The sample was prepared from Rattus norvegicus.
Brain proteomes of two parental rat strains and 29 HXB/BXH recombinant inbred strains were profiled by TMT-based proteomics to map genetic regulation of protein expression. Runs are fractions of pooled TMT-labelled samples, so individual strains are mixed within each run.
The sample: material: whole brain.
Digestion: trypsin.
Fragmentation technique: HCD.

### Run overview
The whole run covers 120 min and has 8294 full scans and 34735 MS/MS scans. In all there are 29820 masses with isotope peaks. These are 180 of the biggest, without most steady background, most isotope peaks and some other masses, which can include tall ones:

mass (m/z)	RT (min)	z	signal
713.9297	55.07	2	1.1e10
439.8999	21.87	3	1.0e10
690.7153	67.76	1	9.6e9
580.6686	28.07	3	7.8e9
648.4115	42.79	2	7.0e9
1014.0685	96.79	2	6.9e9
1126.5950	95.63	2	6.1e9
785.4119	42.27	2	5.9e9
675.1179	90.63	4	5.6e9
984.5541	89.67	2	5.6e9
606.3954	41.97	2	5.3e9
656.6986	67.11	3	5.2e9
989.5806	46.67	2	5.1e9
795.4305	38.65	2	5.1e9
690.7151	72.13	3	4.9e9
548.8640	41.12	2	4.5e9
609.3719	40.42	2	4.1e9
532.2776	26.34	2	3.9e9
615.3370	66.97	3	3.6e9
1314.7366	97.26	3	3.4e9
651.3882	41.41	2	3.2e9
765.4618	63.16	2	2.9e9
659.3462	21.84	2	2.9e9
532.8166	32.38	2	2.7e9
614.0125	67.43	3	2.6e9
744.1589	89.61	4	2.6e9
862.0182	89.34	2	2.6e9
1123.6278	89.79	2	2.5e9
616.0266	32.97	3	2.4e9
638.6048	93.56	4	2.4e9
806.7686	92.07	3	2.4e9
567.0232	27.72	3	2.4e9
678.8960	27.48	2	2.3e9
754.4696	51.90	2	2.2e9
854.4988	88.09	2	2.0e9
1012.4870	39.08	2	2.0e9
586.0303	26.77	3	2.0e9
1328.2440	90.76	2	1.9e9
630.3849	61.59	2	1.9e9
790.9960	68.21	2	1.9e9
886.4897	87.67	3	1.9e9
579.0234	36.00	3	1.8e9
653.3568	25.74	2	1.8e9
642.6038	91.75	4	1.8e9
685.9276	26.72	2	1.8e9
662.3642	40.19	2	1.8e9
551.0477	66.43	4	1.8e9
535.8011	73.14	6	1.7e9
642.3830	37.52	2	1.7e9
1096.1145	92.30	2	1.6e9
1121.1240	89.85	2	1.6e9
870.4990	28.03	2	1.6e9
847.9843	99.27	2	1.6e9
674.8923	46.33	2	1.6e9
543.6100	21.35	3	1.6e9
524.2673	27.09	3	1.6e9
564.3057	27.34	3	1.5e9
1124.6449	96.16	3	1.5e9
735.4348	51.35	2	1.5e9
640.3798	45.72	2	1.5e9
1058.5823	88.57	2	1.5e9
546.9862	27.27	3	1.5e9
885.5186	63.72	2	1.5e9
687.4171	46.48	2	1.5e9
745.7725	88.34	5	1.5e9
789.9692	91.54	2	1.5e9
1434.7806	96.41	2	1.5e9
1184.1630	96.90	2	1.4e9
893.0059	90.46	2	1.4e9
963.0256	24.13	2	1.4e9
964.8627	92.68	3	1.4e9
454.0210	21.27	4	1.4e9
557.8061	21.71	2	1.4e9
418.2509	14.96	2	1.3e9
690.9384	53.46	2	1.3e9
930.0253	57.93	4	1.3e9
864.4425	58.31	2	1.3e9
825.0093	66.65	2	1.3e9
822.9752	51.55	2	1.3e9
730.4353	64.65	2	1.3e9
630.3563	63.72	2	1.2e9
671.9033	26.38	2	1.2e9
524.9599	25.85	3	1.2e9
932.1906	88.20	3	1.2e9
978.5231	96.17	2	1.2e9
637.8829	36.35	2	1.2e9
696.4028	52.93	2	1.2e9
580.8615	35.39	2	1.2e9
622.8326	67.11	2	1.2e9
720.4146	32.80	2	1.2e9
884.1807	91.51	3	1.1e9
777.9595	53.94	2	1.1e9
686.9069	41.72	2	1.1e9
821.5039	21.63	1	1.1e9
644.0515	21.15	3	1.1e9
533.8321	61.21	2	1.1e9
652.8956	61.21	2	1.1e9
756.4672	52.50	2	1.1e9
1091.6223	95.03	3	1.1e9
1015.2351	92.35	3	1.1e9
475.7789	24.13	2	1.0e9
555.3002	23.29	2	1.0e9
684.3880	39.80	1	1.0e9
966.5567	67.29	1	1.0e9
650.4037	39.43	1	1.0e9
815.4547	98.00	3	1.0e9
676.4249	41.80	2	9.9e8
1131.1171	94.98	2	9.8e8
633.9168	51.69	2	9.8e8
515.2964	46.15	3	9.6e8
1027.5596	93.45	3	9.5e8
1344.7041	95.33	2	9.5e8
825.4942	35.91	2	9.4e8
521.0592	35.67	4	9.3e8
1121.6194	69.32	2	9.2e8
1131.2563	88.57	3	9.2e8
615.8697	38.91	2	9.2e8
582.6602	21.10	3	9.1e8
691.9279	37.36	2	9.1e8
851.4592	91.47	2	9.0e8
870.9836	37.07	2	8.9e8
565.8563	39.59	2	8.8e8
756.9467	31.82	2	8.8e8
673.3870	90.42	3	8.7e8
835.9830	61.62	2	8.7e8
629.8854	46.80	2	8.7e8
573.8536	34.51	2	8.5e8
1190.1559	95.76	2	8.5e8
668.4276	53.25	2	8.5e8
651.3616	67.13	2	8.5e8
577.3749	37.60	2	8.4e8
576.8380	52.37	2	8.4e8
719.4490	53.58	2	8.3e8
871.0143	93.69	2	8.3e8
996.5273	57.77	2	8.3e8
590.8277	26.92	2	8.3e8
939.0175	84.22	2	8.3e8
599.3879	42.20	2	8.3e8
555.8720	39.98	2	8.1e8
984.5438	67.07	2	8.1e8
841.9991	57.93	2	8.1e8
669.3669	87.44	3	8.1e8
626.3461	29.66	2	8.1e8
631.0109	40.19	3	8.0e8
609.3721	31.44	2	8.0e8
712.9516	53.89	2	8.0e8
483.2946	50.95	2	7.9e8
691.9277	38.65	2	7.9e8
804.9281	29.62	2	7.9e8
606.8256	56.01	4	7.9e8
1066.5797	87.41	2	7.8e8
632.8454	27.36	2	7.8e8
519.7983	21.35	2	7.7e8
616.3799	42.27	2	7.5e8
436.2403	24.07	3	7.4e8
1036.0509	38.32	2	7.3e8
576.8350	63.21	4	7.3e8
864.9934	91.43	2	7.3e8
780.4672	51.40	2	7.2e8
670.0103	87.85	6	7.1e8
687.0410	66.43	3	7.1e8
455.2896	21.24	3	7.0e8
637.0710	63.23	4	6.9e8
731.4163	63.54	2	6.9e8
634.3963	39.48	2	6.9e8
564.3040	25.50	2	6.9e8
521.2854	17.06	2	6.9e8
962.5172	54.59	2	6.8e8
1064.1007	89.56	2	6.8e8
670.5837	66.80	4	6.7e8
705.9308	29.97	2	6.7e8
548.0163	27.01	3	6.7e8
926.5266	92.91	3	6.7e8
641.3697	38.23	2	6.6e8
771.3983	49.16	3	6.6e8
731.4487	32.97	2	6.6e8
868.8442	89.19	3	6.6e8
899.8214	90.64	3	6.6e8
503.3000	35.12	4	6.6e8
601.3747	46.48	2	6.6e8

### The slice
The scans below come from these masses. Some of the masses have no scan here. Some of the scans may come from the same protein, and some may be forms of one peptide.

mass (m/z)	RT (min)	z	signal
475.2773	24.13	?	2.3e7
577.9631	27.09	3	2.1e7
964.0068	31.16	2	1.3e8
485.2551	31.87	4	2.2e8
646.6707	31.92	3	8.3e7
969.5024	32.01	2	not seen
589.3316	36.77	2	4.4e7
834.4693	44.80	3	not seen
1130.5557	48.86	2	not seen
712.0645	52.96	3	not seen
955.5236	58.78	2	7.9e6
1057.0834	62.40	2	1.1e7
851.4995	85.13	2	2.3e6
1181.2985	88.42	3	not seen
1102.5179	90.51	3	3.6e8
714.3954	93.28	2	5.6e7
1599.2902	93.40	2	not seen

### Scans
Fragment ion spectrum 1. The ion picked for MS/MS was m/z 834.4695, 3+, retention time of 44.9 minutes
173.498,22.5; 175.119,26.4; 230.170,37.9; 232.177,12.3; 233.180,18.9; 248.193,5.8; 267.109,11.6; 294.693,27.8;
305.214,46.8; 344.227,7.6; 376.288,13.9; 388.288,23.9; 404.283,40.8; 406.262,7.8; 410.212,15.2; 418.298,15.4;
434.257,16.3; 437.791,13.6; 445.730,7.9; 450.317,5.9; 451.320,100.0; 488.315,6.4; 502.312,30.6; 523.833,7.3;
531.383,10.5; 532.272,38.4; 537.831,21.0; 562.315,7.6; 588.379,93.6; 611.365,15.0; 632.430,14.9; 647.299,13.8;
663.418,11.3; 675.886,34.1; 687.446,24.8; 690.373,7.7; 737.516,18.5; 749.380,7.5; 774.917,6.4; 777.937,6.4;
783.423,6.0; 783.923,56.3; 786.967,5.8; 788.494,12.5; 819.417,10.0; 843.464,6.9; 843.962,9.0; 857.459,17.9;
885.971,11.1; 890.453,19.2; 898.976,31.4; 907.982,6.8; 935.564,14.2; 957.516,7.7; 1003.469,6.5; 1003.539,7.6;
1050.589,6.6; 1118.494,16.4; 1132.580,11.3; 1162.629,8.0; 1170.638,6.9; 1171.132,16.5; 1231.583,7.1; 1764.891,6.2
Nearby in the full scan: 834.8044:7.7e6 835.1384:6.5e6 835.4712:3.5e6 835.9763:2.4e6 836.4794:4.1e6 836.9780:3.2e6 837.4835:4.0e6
Interpreted peaks:
y1 +K[+304.2071] 451.320
y2 +H 588.379
y2++ 294.693
y3 +V 687.446
y3++ 344.227
y4 +T 788.494
y5 +F 935.564
y6 +D 1050.589
y12 1764.891
b1 +[+304.2071]-K[+304.2071] 737.516
b2++ +H 437.791
b3++ +E 502.312
b4++ +A 537.831
b5++ +F 611.365
b6++ +E 675.886
b8++ +TD 783.923
b9++ +F 857.459
b10++ +T 907.982
b11++ +V 957.516
b8-H2O++ 774.917
b10-H2O++ 898.976
int HE 267.109
whole tag 305.214
Interpretation: [+304.2071]-K[+304.2071]HEAFETDFTVHK[+304.2071] [0.99]
From: Spectrin alpha chain, non-erythrocytic 1 (Sptan1, P16086)

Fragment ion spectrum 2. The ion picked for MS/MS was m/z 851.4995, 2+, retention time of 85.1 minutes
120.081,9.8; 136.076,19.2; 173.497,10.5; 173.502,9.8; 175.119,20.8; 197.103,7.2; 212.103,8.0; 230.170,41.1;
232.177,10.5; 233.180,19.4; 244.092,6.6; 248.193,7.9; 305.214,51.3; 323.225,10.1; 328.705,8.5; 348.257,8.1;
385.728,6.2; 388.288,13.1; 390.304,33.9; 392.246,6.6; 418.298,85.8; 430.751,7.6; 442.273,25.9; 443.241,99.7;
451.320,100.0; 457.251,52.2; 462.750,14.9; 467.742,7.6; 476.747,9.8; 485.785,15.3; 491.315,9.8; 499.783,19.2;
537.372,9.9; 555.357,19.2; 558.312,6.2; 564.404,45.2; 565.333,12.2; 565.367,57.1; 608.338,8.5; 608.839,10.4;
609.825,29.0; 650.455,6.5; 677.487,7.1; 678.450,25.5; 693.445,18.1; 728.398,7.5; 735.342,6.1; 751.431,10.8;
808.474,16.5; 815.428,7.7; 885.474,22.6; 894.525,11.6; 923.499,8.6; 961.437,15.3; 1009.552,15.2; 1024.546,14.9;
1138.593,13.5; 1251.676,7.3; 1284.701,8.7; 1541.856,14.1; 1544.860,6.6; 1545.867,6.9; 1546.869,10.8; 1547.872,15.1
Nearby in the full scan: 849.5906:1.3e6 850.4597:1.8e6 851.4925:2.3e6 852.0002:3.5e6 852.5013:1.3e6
Interpreted peaks:
y1 +K[+304.2071] 451.320
y2 +L 564.404
y3 +E 693.445
y4 +D 808.474
y5 +D 923.499
y6 +T 1024.546
y8 +FI 1284.701
b1 +[+304.2071]-L 418.298
b2 +F 565.367
b3 +I 678.450
b5 +TD 894.525
b6 +D 1009.552
b7 +E 1138.593
b8 +L 1251.676
a1 390.304
a2 537.372
a3 650.455
imm. F 120.081
whole tag 305.214
Interpretation: [+304.2071]-LFITDDELK[+304.2071] [0.99]
From: Transient receptor potential cation channel subfamily M member 3 (Trpm3, A0A8I6ALW5)
Probable second peptide in the scan: [+304.2071]-IM[+15.9949]YSHLVDYFPEYDGPQR [z=3] - y1 175.119, y4 457.251, b2 565.333, b3 728.398, y6 735.342, b4 815.428, y8 961.437

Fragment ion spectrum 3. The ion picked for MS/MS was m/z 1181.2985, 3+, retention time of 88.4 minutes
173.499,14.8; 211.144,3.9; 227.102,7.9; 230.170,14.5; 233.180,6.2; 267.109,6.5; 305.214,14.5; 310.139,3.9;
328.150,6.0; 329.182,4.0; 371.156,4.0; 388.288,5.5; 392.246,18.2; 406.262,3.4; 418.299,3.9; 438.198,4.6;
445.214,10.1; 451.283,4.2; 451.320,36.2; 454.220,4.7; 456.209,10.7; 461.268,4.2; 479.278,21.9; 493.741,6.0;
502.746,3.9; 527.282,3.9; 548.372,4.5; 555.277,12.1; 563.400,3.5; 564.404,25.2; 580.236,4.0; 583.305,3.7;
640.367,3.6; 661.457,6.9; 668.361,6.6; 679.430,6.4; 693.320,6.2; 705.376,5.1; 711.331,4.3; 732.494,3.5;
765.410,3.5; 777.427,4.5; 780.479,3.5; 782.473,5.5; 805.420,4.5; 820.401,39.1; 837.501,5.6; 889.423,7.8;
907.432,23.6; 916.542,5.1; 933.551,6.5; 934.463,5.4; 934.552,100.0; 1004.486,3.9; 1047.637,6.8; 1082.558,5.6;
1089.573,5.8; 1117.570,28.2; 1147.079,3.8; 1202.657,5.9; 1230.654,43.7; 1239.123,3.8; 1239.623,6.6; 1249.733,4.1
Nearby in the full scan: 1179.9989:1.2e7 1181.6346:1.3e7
Interpreted peaks:
y1 +K[+304.2071] 451.320
y2 +L 564.404
y3 +D 679.430
y4 +T 780.479
y5 +G 837.501
y6 +P 934.552
y7 +I 1047.637
y9 +TT 1249.733
b1 +[+304.2071]-S 392.246
b2 +S 479.278
b4 +PE 705.376
b5 +D 820.401
b6 +S 907.432
b7 +P 1004.486
b8 +I 1117.570
b9 +I 1230.654
b17++ 1082.558
b18++ +E 1147.079
y6-H2O 916.542
b2-H2O 461.268
b6-H2O 889.423
b20-H2O++ 1239.123
b20-NH3++ 1239.623
a2 451.283
a8 1089.573
a9 1202.657
int PI 211.144
int PE 227.102
int HE 267.109
int PET-H2O 310.139
int PET 328.150
int TQV 329.182
int PGTD 371.156
int PETQ 456.209
int PETQV 555.277
int PETQVL 668.361
whole tag 305.214
Interpretation: [+304.2071]-SSPEDSPIIPETQVLHEETTIPGTDLK[+304.2071] [0.99]
From: Teneurin transmembrane protein 3 (Tenm3, A0ABK0M886)

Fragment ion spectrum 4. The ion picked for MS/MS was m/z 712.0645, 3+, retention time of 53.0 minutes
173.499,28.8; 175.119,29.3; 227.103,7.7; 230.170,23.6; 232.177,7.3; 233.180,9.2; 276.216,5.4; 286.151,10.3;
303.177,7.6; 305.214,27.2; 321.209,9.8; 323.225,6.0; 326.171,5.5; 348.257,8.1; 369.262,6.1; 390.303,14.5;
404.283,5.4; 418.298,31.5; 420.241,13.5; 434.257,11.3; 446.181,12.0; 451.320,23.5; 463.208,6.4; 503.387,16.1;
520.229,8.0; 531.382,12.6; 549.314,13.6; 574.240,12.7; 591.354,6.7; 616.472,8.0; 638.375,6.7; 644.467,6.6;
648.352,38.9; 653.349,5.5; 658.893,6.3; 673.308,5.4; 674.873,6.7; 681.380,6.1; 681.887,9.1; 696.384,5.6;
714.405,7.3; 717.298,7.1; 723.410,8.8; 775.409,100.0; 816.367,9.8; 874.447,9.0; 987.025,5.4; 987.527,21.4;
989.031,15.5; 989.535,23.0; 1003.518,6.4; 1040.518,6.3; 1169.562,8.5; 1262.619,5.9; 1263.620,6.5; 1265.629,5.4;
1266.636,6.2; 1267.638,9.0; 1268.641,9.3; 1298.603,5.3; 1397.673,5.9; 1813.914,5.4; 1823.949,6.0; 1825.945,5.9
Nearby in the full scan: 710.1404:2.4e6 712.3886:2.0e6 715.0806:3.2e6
Interpreted peaks:
y1 +R 175.119
y2 +Q 303.177
y3 +C[+57.0215] 463.208
y8 1040.518
y9 +E 1169.562
y10 +E 1298.603
y11 +V 1397.673
b1++ +[+304.2071]-K[+304.2071] 369.262
b5++ 591.354
b7++ +YT 723.410
y2-NH3 286.151
y3-NH3 446.181
b7-H2O++ 714.405
whole tag 305.214
Interpretation: [+304.2071]-K[+304.2071]VEESYTLLC[+57.0215]QR [0.99]
From: Rho guanine nucleotide exchange factor 12 (Arhgef12, A0A0G2K860)
Probable second peptide in the scan: [+304.2071]-DLDPEVFQR [z=2] - y4 549.314, b3 648.352, y6 775.409, b5 874.447, y8 1003.518

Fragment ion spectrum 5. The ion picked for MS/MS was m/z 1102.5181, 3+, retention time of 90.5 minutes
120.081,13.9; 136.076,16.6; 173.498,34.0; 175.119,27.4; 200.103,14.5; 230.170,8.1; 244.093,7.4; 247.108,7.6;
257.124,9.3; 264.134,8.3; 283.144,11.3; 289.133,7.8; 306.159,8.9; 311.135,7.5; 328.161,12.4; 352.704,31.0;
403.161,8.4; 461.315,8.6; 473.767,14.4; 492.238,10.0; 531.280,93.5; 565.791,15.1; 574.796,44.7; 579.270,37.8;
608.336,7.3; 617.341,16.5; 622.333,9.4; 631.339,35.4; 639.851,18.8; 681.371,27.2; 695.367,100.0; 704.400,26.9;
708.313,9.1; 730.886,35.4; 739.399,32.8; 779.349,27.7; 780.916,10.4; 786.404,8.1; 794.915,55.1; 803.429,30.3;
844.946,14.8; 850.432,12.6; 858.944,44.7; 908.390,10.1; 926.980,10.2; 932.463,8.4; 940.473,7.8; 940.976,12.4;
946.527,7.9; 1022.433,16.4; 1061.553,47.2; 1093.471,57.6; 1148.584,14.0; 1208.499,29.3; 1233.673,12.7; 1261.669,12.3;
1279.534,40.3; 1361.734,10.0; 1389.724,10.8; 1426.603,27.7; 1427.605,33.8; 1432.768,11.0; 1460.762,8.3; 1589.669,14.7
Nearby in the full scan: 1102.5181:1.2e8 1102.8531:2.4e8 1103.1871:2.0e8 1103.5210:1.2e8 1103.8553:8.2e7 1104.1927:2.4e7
Interpreted peaks:
y1 +R 175.119
y2 +M 306.159
y3 +W 492.238
y4 +S 579.270
y5 +E 708.313
y6 +A 779.349
y7 +E 908.390
y8 +N 1022.433
y9 +A 1093.471
y10 +D 1208.499
y11 +A 1279.534
y12 +F 1426.603
y13 +Y 1589.669
b1 +[+304.2071]-R 461.315
b3 +QD 704.400
b3++ 352.704
b5 +LE 946.527
b5++ 473.767
b6 +D 1061.553
b6++ 531.280
b7 +S 1148.584
b7++ 574.796
b8 +L 1261.669
b8++ 631.339
b9 +Q 1389.724
b9++ 695.367
b10 +A 1460.762
b10++ 730.886
b11++ +Q 794.915
b12++ +Q 858.944
b13++ +Y 940.473
y2-NH3 289.133
b7-H2O++ 565.791
b8-H2O++ 622.333
b11-NH3++ 786.404
b12-NH3++ 850.432
a8 1233.673
a9 1361.734
a10 1432.768
int QA 200.103
int QD 244.093
int QQ 257.124
int QAQ 328.161
int ESW 403.161
imm. F 120.081
imm. Y 136.076
b13++ isotope 940.976
y12 isotope 1427.605
Interpretation: [+304.2071]-RQDLEDSLQAQQYFADANEAESWMR [0.99]
From: Spectrin alpha chain, non-erythrocytic 1 (Sptan1, P16086)

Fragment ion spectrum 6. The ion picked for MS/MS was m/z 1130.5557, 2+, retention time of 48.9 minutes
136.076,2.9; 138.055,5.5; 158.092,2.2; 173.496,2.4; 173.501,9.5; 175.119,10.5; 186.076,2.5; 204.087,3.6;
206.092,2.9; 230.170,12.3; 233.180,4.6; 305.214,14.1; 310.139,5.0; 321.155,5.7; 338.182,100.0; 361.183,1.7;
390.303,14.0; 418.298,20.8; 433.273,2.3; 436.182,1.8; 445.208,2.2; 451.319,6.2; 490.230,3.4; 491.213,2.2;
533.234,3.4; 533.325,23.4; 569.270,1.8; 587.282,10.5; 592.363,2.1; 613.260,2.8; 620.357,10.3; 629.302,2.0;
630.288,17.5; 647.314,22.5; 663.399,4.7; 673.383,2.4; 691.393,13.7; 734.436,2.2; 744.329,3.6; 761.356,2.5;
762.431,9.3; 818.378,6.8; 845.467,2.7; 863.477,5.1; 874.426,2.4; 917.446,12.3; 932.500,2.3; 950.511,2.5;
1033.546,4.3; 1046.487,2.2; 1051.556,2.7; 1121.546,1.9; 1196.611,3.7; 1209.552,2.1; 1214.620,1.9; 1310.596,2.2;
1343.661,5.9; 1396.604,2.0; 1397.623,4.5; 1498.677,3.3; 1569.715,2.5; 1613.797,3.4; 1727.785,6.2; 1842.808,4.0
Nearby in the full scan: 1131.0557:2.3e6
Interpreted peaks:
y1 +R 175.119
y2 +Y 338.182
y5 +PPD 647.314
y6 +N 761.356
y7 +G 818.378
y8 +V 917.446
y9 +E 1046.487
y10 +Y 1209.552
y11 +T 1310.596
y12 +S 1397.623
y13 +T 1498.677
y14 +A 1569.715
y16 +SA 1727.785
y17 +D 1842.808
b1 +[+304.2071]-I 418.298
b2 +D 533.325
b3 +S 620.357
b4 +A 691.393
b5 +A 762.431
b6 +T 863.477
b7 +S 950.511
b8 +T 1051.556
b9 +Y 1214.620
b10 +E 1343.661
b13 +VGN 1613.797
y1-NH3 158.092
y2-NH3 321.155
y3-NH3 436.182
y4-NH3 533.234
y5-H2O 629.302
y5-NH3 630.288
y6-NH3 744.329
b4-H2O 673.383
b6-H2O 845.467
b7-H2O 932.500
b8-H2O 1033.546
b9-H2O 1196.611
a1 390.303
a3 592.363
a4 663.399
a5 734.436
parent-H2O++ 1121.546
int PPD 310.139
imm. Y 136.076
whole tag 305.214
Interpretation: [+304.2071]-IDSAATSTYEVGNPPDYR [0.99]
From: Low molecular weight phosphotyrosine protein phosphatase (Acp1, P41498)

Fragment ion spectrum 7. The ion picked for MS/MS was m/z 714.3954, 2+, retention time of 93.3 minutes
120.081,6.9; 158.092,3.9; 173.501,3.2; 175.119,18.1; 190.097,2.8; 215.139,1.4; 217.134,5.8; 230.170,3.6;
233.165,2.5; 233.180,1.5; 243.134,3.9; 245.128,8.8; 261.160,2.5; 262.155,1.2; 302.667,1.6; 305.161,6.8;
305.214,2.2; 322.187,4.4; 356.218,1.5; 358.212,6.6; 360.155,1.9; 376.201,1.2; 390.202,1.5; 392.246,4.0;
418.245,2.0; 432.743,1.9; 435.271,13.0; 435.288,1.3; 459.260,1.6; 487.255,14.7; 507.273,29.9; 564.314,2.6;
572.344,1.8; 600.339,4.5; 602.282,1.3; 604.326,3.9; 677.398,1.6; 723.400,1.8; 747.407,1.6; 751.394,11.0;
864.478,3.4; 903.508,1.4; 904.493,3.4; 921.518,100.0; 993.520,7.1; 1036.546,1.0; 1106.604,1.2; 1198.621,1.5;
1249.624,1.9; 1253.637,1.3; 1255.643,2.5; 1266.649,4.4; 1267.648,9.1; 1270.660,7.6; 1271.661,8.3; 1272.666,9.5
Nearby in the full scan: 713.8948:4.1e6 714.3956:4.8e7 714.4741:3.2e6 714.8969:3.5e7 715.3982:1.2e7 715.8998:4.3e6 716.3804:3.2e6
Interpreted peaks:
y1 +R 175.119
y2 +F 322.187
y3 +I 435.271
y4 +E 564.314
y5 +L 677.398
y7 +PF 921.518
y8 +D 1036.546
b1 +[+304.2071]-S 392.246
b2 +D 507.273
b3 +P 604.326
b4 +F 751.394
b5 +L 864.478
b6 +E 993.520
b7 +I 1106.604
y1-NH3 158.092
y2-NH3 305.161
y3-NH3 418.245
y7-H2O 903.508
y7-NH3 904.493
a4 723.400
int LE-CO 215.139
int PF-CO 217.134
int FL-CO 233.165
int LE 243.134
int PF 245.128
int FL 261.160
int LEI 356.218
int PFL 358.212
int DPF 360.155
int FLE 390.202
int PFLE 487.255
int PFLEI 600.339
int PFLEIF 747.407
imm. F 120.081
whole tag 305.214
Interpretation: [+304.2071]-SDPFLEIFR [0.99]
From: Copine 4 (Cpne4, A0ABK0LVU1)

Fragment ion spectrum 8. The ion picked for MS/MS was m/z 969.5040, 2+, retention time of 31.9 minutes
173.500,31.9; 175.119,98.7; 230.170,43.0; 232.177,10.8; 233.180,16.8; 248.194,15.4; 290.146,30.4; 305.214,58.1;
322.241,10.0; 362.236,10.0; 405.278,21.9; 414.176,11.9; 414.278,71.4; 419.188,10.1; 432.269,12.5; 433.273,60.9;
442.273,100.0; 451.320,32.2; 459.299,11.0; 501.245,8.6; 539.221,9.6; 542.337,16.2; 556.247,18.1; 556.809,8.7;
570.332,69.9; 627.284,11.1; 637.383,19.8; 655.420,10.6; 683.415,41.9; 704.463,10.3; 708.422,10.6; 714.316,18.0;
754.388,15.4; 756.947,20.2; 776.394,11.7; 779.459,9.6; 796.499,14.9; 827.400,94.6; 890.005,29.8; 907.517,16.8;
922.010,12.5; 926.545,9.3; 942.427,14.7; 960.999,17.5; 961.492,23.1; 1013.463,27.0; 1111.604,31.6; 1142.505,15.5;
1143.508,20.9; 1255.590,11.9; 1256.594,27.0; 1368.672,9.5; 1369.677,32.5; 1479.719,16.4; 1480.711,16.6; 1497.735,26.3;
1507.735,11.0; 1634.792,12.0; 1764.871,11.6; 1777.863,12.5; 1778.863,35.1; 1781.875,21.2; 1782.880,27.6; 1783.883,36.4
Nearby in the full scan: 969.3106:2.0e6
Interpreted peaks:
y1 +R 175.119
y2 +D 290.146
y3 +E 419.188
y4 +H 556.247
y5 +A 627.284
y6 +S 714.316
y7 +I 827.400
y8 +D 942.427
y9 +A 1013.463
y10 +E 1142.505
y11 +L 1255.590
y12 +L 1368.672
b1 +[+304.2071]-H 442.273
b2 +Q 570.332
b3 +L 683.415
b4 +L 796.499
b7 +EAD 1111.604
y4-NH3 539.221
y13-NH3 1479.719
a1 414.278
a2 542.337
a3 655.420
whole tag 305.214
y10 isotope 1143.508
y13-NH3 isotope 1480.711
Interpretation: [+304.2071]-HQLLEADISAHEDR [0.99]
From: Spectrin alpha chain, non-erythrocytic 1 (Sptan1, P16086)

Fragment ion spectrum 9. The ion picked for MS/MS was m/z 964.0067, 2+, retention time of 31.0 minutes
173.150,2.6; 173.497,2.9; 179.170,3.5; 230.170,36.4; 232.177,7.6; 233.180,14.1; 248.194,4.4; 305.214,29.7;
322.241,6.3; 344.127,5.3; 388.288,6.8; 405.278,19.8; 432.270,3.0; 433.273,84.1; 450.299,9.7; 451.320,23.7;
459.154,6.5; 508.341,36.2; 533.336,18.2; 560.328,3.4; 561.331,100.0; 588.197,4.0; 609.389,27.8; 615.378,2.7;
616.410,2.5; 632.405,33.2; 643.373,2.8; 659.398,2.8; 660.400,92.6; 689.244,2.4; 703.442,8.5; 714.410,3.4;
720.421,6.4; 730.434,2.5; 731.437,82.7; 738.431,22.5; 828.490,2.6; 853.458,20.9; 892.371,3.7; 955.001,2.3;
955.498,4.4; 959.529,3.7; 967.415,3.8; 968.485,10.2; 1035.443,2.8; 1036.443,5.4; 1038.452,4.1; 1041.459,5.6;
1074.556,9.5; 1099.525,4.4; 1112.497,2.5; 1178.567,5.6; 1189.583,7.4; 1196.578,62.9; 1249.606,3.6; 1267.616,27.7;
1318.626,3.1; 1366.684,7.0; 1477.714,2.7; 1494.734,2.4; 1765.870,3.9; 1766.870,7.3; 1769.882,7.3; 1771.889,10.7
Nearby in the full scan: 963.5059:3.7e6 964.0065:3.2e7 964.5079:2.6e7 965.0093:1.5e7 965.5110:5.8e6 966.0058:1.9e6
Interpreted peaks:
y1 +K[+304.2071] 451.320
y2 +G 508.341
y3 +T 609.389
y4 +E 738.431
y5 +D 853.458
y6 +D 968.485
y7 +M 1099.525
y8 +P 1196.578
y9 +A 1267.616
y10 +V 1366.684
y11 +Q 1494.734
b1 +[+304.2071]-Q 433.273
b2 +Q 561.331
b3 +V 660.400
b4 +A 731.437
b5 +P 828.490
b6 +M 959.529
b7 +D 1074.556
b8 +D 1189.583
b9 +E 1318.626
y4-H2O 720.421
y8-H2O 1178.567
y9-H2O 1249.606
y11-NH3 1477.714
b3-NH3 643.373
b4-NH3 714.410
a1 405.278
a2 533.336
a3 632.405
a4 703.442
parent-H2O++ 955.001
parent-NH3++ 955.498
int PMD 344.127
int PMDD 459.154
int PMDDE 588.197
int PMDDET 689.244
whole tag 305.214
Interpretation: [+304.2071]-QQVAPMDDETGK[+304.2071] [0.99]
From: Spectrin alpha chain, non-erythrocytic 1 (Sptan1, P16086)

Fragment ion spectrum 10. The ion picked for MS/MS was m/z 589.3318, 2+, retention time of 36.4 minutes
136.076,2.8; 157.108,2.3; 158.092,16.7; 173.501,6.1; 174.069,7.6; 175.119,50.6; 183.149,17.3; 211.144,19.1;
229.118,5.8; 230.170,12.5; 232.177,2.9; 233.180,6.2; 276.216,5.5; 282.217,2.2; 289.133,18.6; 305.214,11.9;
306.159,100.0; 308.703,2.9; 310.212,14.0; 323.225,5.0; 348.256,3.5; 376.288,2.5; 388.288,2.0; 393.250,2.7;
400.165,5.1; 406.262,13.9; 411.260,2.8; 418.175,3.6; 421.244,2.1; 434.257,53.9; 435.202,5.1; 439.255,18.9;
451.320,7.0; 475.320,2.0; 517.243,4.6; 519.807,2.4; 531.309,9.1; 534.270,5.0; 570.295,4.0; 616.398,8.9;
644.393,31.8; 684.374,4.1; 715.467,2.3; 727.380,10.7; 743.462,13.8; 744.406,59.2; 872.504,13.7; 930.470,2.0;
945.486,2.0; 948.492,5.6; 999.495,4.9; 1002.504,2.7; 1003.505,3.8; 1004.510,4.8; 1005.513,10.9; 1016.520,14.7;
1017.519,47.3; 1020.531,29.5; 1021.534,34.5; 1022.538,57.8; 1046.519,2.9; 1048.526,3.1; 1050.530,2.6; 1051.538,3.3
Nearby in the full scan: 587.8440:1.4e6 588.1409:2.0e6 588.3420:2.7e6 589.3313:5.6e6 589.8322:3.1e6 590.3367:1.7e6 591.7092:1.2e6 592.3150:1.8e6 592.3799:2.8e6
Interpreted peaks:
y1 +R 175.119
y2 +M 306.159
y3 +E 435.202
y4 +V 534.270
y6 +PI 744.406
b1 +[+304.2071]-E 434.257
b2 +P 531.309
b3 +I 644.393
b4 +V 743.462
b5 +E 872.504
y1-H2O 157.108
y1-NH3 158.092
y2-NH3 289.133
y3-NH3 418.175
y4-NH3 517.243
y6-NH3 727.380
a1 406.262
a3 616.398
a4 715.467
int PI-CO 183.149
int PI 211.144
int VE 229.118
int PIV 310.212
int PIVE 439.255
int PIVEM 570.295
whole tag 305.214
Interpretation: [+304.2071]-EPIVEMR [0.99]
From: Neural cell adhesion molecule 2 (Ncam2, Q6RKB3)

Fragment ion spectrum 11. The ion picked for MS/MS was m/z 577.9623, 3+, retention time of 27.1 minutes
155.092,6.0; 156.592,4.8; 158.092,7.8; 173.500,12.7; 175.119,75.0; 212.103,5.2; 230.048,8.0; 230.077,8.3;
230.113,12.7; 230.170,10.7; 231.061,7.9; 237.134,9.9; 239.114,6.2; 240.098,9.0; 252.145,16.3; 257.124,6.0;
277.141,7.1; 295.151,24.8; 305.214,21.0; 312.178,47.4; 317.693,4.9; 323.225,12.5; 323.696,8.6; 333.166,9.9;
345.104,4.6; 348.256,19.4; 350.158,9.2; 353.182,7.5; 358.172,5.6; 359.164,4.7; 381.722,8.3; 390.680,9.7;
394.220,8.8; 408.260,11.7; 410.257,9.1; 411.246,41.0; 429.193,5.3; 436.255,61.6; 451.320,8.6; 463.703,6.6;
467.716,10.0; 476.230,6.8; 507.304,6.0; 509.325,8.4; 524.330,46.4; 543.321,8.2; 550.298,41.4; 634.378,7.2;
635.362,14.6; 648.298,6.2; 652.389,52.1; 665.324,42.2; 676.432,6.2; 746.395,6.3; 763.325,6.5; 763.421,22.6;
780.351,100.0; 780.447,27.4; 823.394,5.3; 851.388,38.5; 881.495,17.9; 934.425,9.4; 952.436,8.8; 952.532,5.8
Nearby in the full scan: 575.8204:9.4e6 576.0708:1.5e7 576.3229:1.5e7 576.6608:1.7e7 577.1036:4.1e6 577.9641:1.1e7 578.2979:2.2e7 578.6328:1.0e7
Interpreted peaks:
y1 +R 175.119
y2 +H 312.178
y2++ 156.592
y3 +V 411.246
y4 +L 524.330
y5 +Q 652.389
y6 +Q 780.447
y7 +T 881.495
y8 +A 952.532
b1 +[+304.2071]-M 436.255
b2 +N 550.298
b3 +D 665.324
b4 +D 780.351
b5 +A 851.388
b6 +T 952.436
y1-NH3 158.092
y2-NH3 295.151
y3-NH3 394.220
y4-NH3 507.304
y5-NH3 635.362
y6-NH3 763.421
b3-NH3 648.298
b4-NH3 763.325
b6-H2O 934.425
a1 408.260
a5 823.394
int TQ-H2O 212.103
int ND 230.077
int TQ 230.113
int DD 231.061
int VH 237.134
int QQ 257.124
int NDD 345.104
int TQQ 358.172
whole tag 305.214
Interpretation: [+304.2071]-MNDDATQQLVHR [0.99]
From: Copine 4 (Cpne4, A0ABK0LVU1)

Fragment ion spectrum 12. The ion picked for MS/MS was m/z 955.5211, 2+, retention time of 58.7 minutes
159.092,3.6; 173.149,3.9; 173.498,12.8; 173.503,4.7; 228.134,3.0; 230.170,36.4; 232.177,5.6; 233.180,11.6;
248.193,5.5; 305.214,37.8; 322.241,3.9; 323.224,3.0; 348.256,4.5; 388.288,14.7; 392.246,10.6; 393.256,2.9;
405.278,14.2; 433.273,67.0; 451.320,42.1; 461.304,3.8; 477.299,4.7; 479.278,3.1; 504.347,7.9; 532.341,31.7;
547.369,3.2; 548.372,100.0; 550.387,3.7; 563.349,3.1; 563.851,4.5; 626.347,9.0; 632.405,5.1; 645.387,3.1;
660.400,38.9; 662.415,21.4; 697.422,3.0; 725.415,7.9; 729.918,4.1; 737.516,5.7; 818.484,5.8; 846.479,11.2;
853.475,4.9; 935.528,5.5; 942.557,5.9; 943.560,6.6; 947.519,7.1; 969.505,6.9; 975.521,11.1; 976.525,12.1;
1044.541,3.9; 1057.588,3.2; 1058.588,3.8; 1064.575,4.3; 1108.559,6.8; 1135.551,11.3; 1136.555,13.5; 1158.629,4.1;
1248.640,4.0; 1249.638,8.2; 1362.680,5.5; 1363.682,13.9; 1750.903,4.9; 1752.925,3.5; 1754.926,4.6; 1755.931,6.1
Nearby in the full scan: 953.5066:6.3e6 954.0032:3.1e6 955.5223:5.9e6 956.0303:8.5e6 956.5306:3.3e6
Interpreted peaks:
y1 +K[+304.2071] 451.320
y2 +P 548.372
y3 +N 662.415
y5 +C[+57.0215]I 935.528
y6 +E 1064.575
b1 +[+304.2071]-Q 433.273
b2 +V 532.341
b3 +Q 660.400
b4 +W 846.479
b5 +E 975.521
b6 +C[+57.0215] 1135.551
b7 +I 1248.640
b8 +N 1362.680
y3-NH3 645.387
a1 405.278
a2 504.347
a3 632.405
a4 818.484
int VQ 228.134
imm. W 159.092
whole tag 305.214
b5 isotope 976.525
b6 isotope 1136.555
Interpretation: [+304.2071]-QVQWEC[+57.0215]INPK[+304.2071] [0.99]
From: Copine 4 (Cpne4, A0ABK0LVU1)

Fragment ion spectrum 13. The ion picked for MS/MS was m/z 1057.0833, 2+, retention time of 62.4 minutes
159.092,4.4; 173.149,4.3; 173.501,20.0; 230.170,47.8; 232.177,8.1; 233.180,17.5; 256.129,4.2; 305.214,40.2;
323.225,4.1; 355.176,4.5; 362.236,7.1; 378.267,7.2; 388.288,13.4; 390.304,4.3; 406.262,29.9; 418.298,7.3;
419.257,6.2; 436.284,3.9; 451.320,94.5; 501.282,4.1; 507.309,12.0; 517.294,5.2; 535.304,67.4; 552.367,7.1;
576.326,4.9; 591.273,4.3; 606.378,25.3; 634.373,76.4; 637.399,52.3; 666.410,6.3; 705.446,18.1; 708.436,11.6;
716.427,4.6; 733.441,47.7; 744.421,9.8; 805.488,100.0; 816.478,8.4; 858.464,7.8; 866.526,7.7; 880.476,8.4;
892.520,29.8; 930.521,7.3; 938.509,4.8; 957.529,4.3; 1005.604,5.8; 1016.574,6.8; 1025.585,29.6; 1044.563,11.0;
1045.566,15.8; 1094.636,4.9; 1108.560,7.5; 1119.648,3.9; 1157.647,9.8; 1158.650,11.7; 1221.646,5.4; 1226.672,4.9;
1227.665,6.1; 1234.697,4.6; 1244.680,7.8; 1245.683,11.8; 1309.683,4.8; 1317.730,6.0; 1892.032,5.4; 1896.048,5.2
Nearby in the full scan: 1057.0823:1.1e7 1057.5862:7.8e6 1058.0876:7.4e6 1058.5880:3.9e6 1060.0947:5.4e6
Interpreted peaks:
y1 +K[+304.2071] 451.320
y2 +W 637.399
y3 +A 708.436
y4 +P 805.488
y5 +S 892.520
y6 +L 1005.604
y7 +N 1119.648
b1 +[+304.2071]-T 406.262
b2 +E 535.304
b3 +V 634.373
b4 +V 733.441
b5 +M[+15.9949] 880.476
b7 +NN 1108.560
b8 +L 1221.646
b2-H2O 517.294
b5-CH4SO 816.478
b6-CH4SO 930.521
b7-CH4SO 1044.563
b8-CH4SO 1157.647
b9-CH4SO 1244.680
a1 378.267
a2 507.309
a3 606.378
a4 705.446
int SPA 256.129
int PAW 355.176
imm. W 159.092
whole tag 305.214
b8-CH4SO isotope 1158.650
b9-CH4SO isotope 1245.683
Interpretation: [+304.2071]-TEVVM[+15.9949]NNLSPAWK[+304.2071] [0.99]
From: Copine 4 (Cpne4, A0ABK0LVU1)

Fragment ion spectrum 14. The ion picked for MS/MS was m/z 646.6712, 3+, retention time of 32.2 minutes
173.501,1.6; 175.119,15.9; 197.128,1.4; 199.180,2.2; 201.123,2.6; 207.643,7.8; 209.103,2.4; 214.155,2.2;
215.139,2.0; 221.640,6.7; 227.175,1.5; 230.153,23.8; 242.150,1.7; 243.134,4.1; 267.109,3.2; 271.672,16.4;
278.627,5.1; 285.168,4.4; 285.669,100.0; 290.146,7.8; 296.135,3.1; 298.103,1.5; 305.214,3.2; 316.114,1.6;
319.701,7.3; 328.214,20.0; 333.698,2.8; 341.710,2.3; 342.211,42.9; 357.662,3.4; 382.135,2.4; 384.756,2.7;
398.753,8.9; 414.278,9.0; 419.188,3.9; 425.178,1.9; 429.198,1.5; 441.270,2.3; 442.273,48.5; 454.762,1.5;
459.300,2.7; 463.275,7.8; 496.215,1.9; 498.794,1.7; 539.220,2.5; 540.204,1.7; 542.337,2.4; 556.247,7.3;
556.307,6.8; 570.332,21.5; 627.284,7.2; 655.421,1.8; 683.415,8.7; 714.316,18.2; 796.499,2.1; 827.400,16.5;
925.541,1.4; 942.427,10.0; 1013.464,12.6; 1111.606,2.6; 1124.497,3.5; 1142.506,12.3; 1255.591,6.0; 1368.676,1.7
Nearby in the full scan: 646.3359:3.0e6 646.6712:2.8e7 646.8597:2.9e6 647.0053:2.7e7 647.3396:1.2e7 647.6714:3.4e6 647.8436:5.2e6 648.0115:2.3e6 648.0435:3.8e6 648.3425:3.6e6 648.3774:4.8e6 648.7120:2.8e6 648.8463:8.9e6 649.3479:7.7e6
Same neutral mass as scan 8, at another charge and at about the same time. The peaks in common include that scan's y5, y6, y7, y8, y9, y10, y11 and y12.
Interpreted peaks:
y1 +R 175.119
y2 +D 290.146
y3 +E 419.188
y4 +H 556.247
y4++ 278.627
y5 +A 627.284
y6 +S 714.316
y6++ 357.662
y7 +I 827.400
y8 +D 942.427
y9 +A 1013.464
y10 +E 1142.506
y11 +L 1255.591
y12 +L 1368.676
b1 +[+304.2071]-H 442.273
b1++ 221.640
b2 +Q 570.332
b2++ 285.669
b3 +L 683.415
b3++ 342.211
b4 +L 796.499
b4++ 398.753
b5 +E 925.541
b5++ 463.275
b6++ +A 498.794
b7 +D 1111.606
b7++ 556.307
y4-NH3 539.220
y10-H2O 1124.497
b3-NH3++ 333.698
b5-NH3++ 454.762
a1 414.278
a2 542.337
a3 655.421
int LL-CO 199.180
int IS 201.123
int AH 209.103
int QL-CO 214.155
int LE-CO 215.139
int LL 227.175
int QL 242.150
int LE 243.134
int HE 267.109
int SAH 296.135
int EAD-H2O 298.103
int EAD 316.114
int HED 382.135
int SAHE 425.178
int LEAD 429.198
whole tag 305.214
Interpretation: [+304.2071]-HQLLEADISAHEDR [0.99]
From: Spectrin alpha chain, non-erythrocytic 1 (Sptan1, P16086)

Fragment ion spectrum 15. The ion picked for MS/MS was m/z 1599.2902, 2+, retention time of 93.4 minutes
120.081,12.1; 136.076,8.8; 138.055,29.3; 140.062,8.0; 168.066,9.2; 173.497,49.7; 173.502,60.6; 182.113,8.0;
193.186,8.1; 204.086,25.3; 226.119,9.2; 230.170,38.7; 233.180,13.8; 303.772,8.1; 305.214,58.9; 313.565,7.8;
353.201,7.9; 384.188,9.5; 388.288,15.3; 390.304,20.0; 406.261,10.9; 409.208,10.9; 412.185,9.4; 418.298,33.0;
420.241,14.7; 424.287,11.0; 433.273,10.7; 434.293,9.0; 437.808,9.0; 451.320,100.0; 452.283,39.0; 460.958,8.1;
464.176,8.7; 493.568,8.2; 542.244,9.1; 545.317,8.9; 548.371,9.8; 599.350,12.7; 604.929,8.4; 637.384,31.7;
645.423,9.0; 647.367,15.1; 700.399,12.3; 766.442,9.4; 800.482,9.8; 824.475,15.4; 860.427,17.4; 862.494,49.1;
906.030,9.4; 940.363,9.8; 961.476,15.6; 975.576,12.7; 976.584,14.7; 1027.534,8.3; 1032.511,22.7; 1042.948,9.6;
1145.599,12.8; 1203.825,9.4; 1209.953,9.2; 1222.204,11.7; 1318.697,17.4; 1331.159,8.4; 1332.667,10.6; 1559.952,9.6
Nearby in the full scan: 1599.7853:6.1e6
Interpreted peaks:
y1 +K[+304.2071] 451.320
y3 +GE 637.384
y5 +PQ 862.494
b1 +[+304.2071]-F 452.283
b2 +F 599.350
b3 +T 700.399
b4 +C[+57.0215] 860.427
b5 +T 961.476
b6 +A 1032.511
b7 +I 1145.599
y1-NH3 434.293
a1 424.287
int PQGE 412.185
int PESID 542.244
imm. F 120.081
imm. Y 136.076
whole tag 305.214
Interpretation: [+304.2071]-FFTC[+57.0215]TAIGEPESIDWYNPQGEK[+304.2071] [0.90]
From: Neural cell adhesion molecule 2 (Ncam2, Q6RKB3)

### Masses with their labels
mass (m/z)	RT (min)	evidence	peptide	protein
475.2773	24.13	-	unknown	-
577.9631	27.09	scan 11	[+304.2071]-MNDDATQQLVHR	Cpne4
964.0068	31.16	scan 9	[+304.2071]-QQVAPMDDETGK[+304.2071]	Sptan1
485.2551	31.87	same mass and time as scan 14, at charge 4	[+304.2071]-HQLLEADISAHEDR	Sptan1
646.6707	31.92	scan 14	[+304.2071]-HQLLEADISAHEDR	Sptan1
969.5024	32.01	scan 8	[+304.2071]-HQLLEADISAHEDR	Sptan1
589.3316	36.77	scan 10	[+304.2071]-EPIVEMR	Ncam2
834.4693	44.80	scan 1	[+304.2071]-K[+304.2071]HEAFETDFTVHK[+304.2071]	Sptan1
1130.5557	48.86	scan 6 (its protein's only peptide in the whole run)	[+304.2071]-IDSAATSTYEVGNPPDYR	Acp1 (rests on one peptide)
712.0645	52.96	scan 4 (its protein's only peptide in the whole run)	[+304.2071]-K[+304.2071]VEESYTLLC[+57.0215]QR	Arhgef12 (rests on one peptide)
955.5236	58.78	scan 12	[+304.2071]-QVQWEC[+57.0215]INPK[+304.2071]	Cpne4
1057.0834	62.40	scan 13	[+304.2071]-TEVVM[+15.9949]NNLSPAWK[+304.2071]	Cpne4
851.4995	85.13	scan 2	[+304.2071]-LFITDDELK[+304.2071]	Trpm3
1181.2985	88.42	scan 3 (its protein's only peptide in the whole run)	[+304.2071]-SSPEDSPIIPETQVLHEETTIPGTDLK[+304.2071]	Tenm3 (rests on one peptide)
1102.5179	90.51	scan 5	[+304.2071]-RQDLEDSLQAQQYFADANEAESWMR	Sptan1
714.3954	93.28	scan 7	[+304.2071]-SDPFLEIFR	Cpne4
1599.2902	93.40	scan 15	[+304.2071]-FFTC[+57.0215]TAIGEPESIDWYNPQGEK[+304.2071]	Ncam2

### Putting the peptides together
- Scans 1, 5, 8, 9 and 14: 4 peptides of Spectrin alpha chain, non-erythrocytic 1 (Sptan1, P16086). These scans cover residues 883-907, 958-969, 1700-1713 and 1911-1923 of its 2472 residues.
- Scans 7, 11, 12 and 13: 4 peptides of Copine 4 (Cpne4, A0ABK0LVU1). These scans cover residues 193-226 and 278-287 of its 575 residues.
- Scans 10 and 15: 2 peptides of Neural cell adhesion molecule 2 (Ncam2, Q6RKB3). These scans cover residues 39-60 and 767-773 of its 837 residues.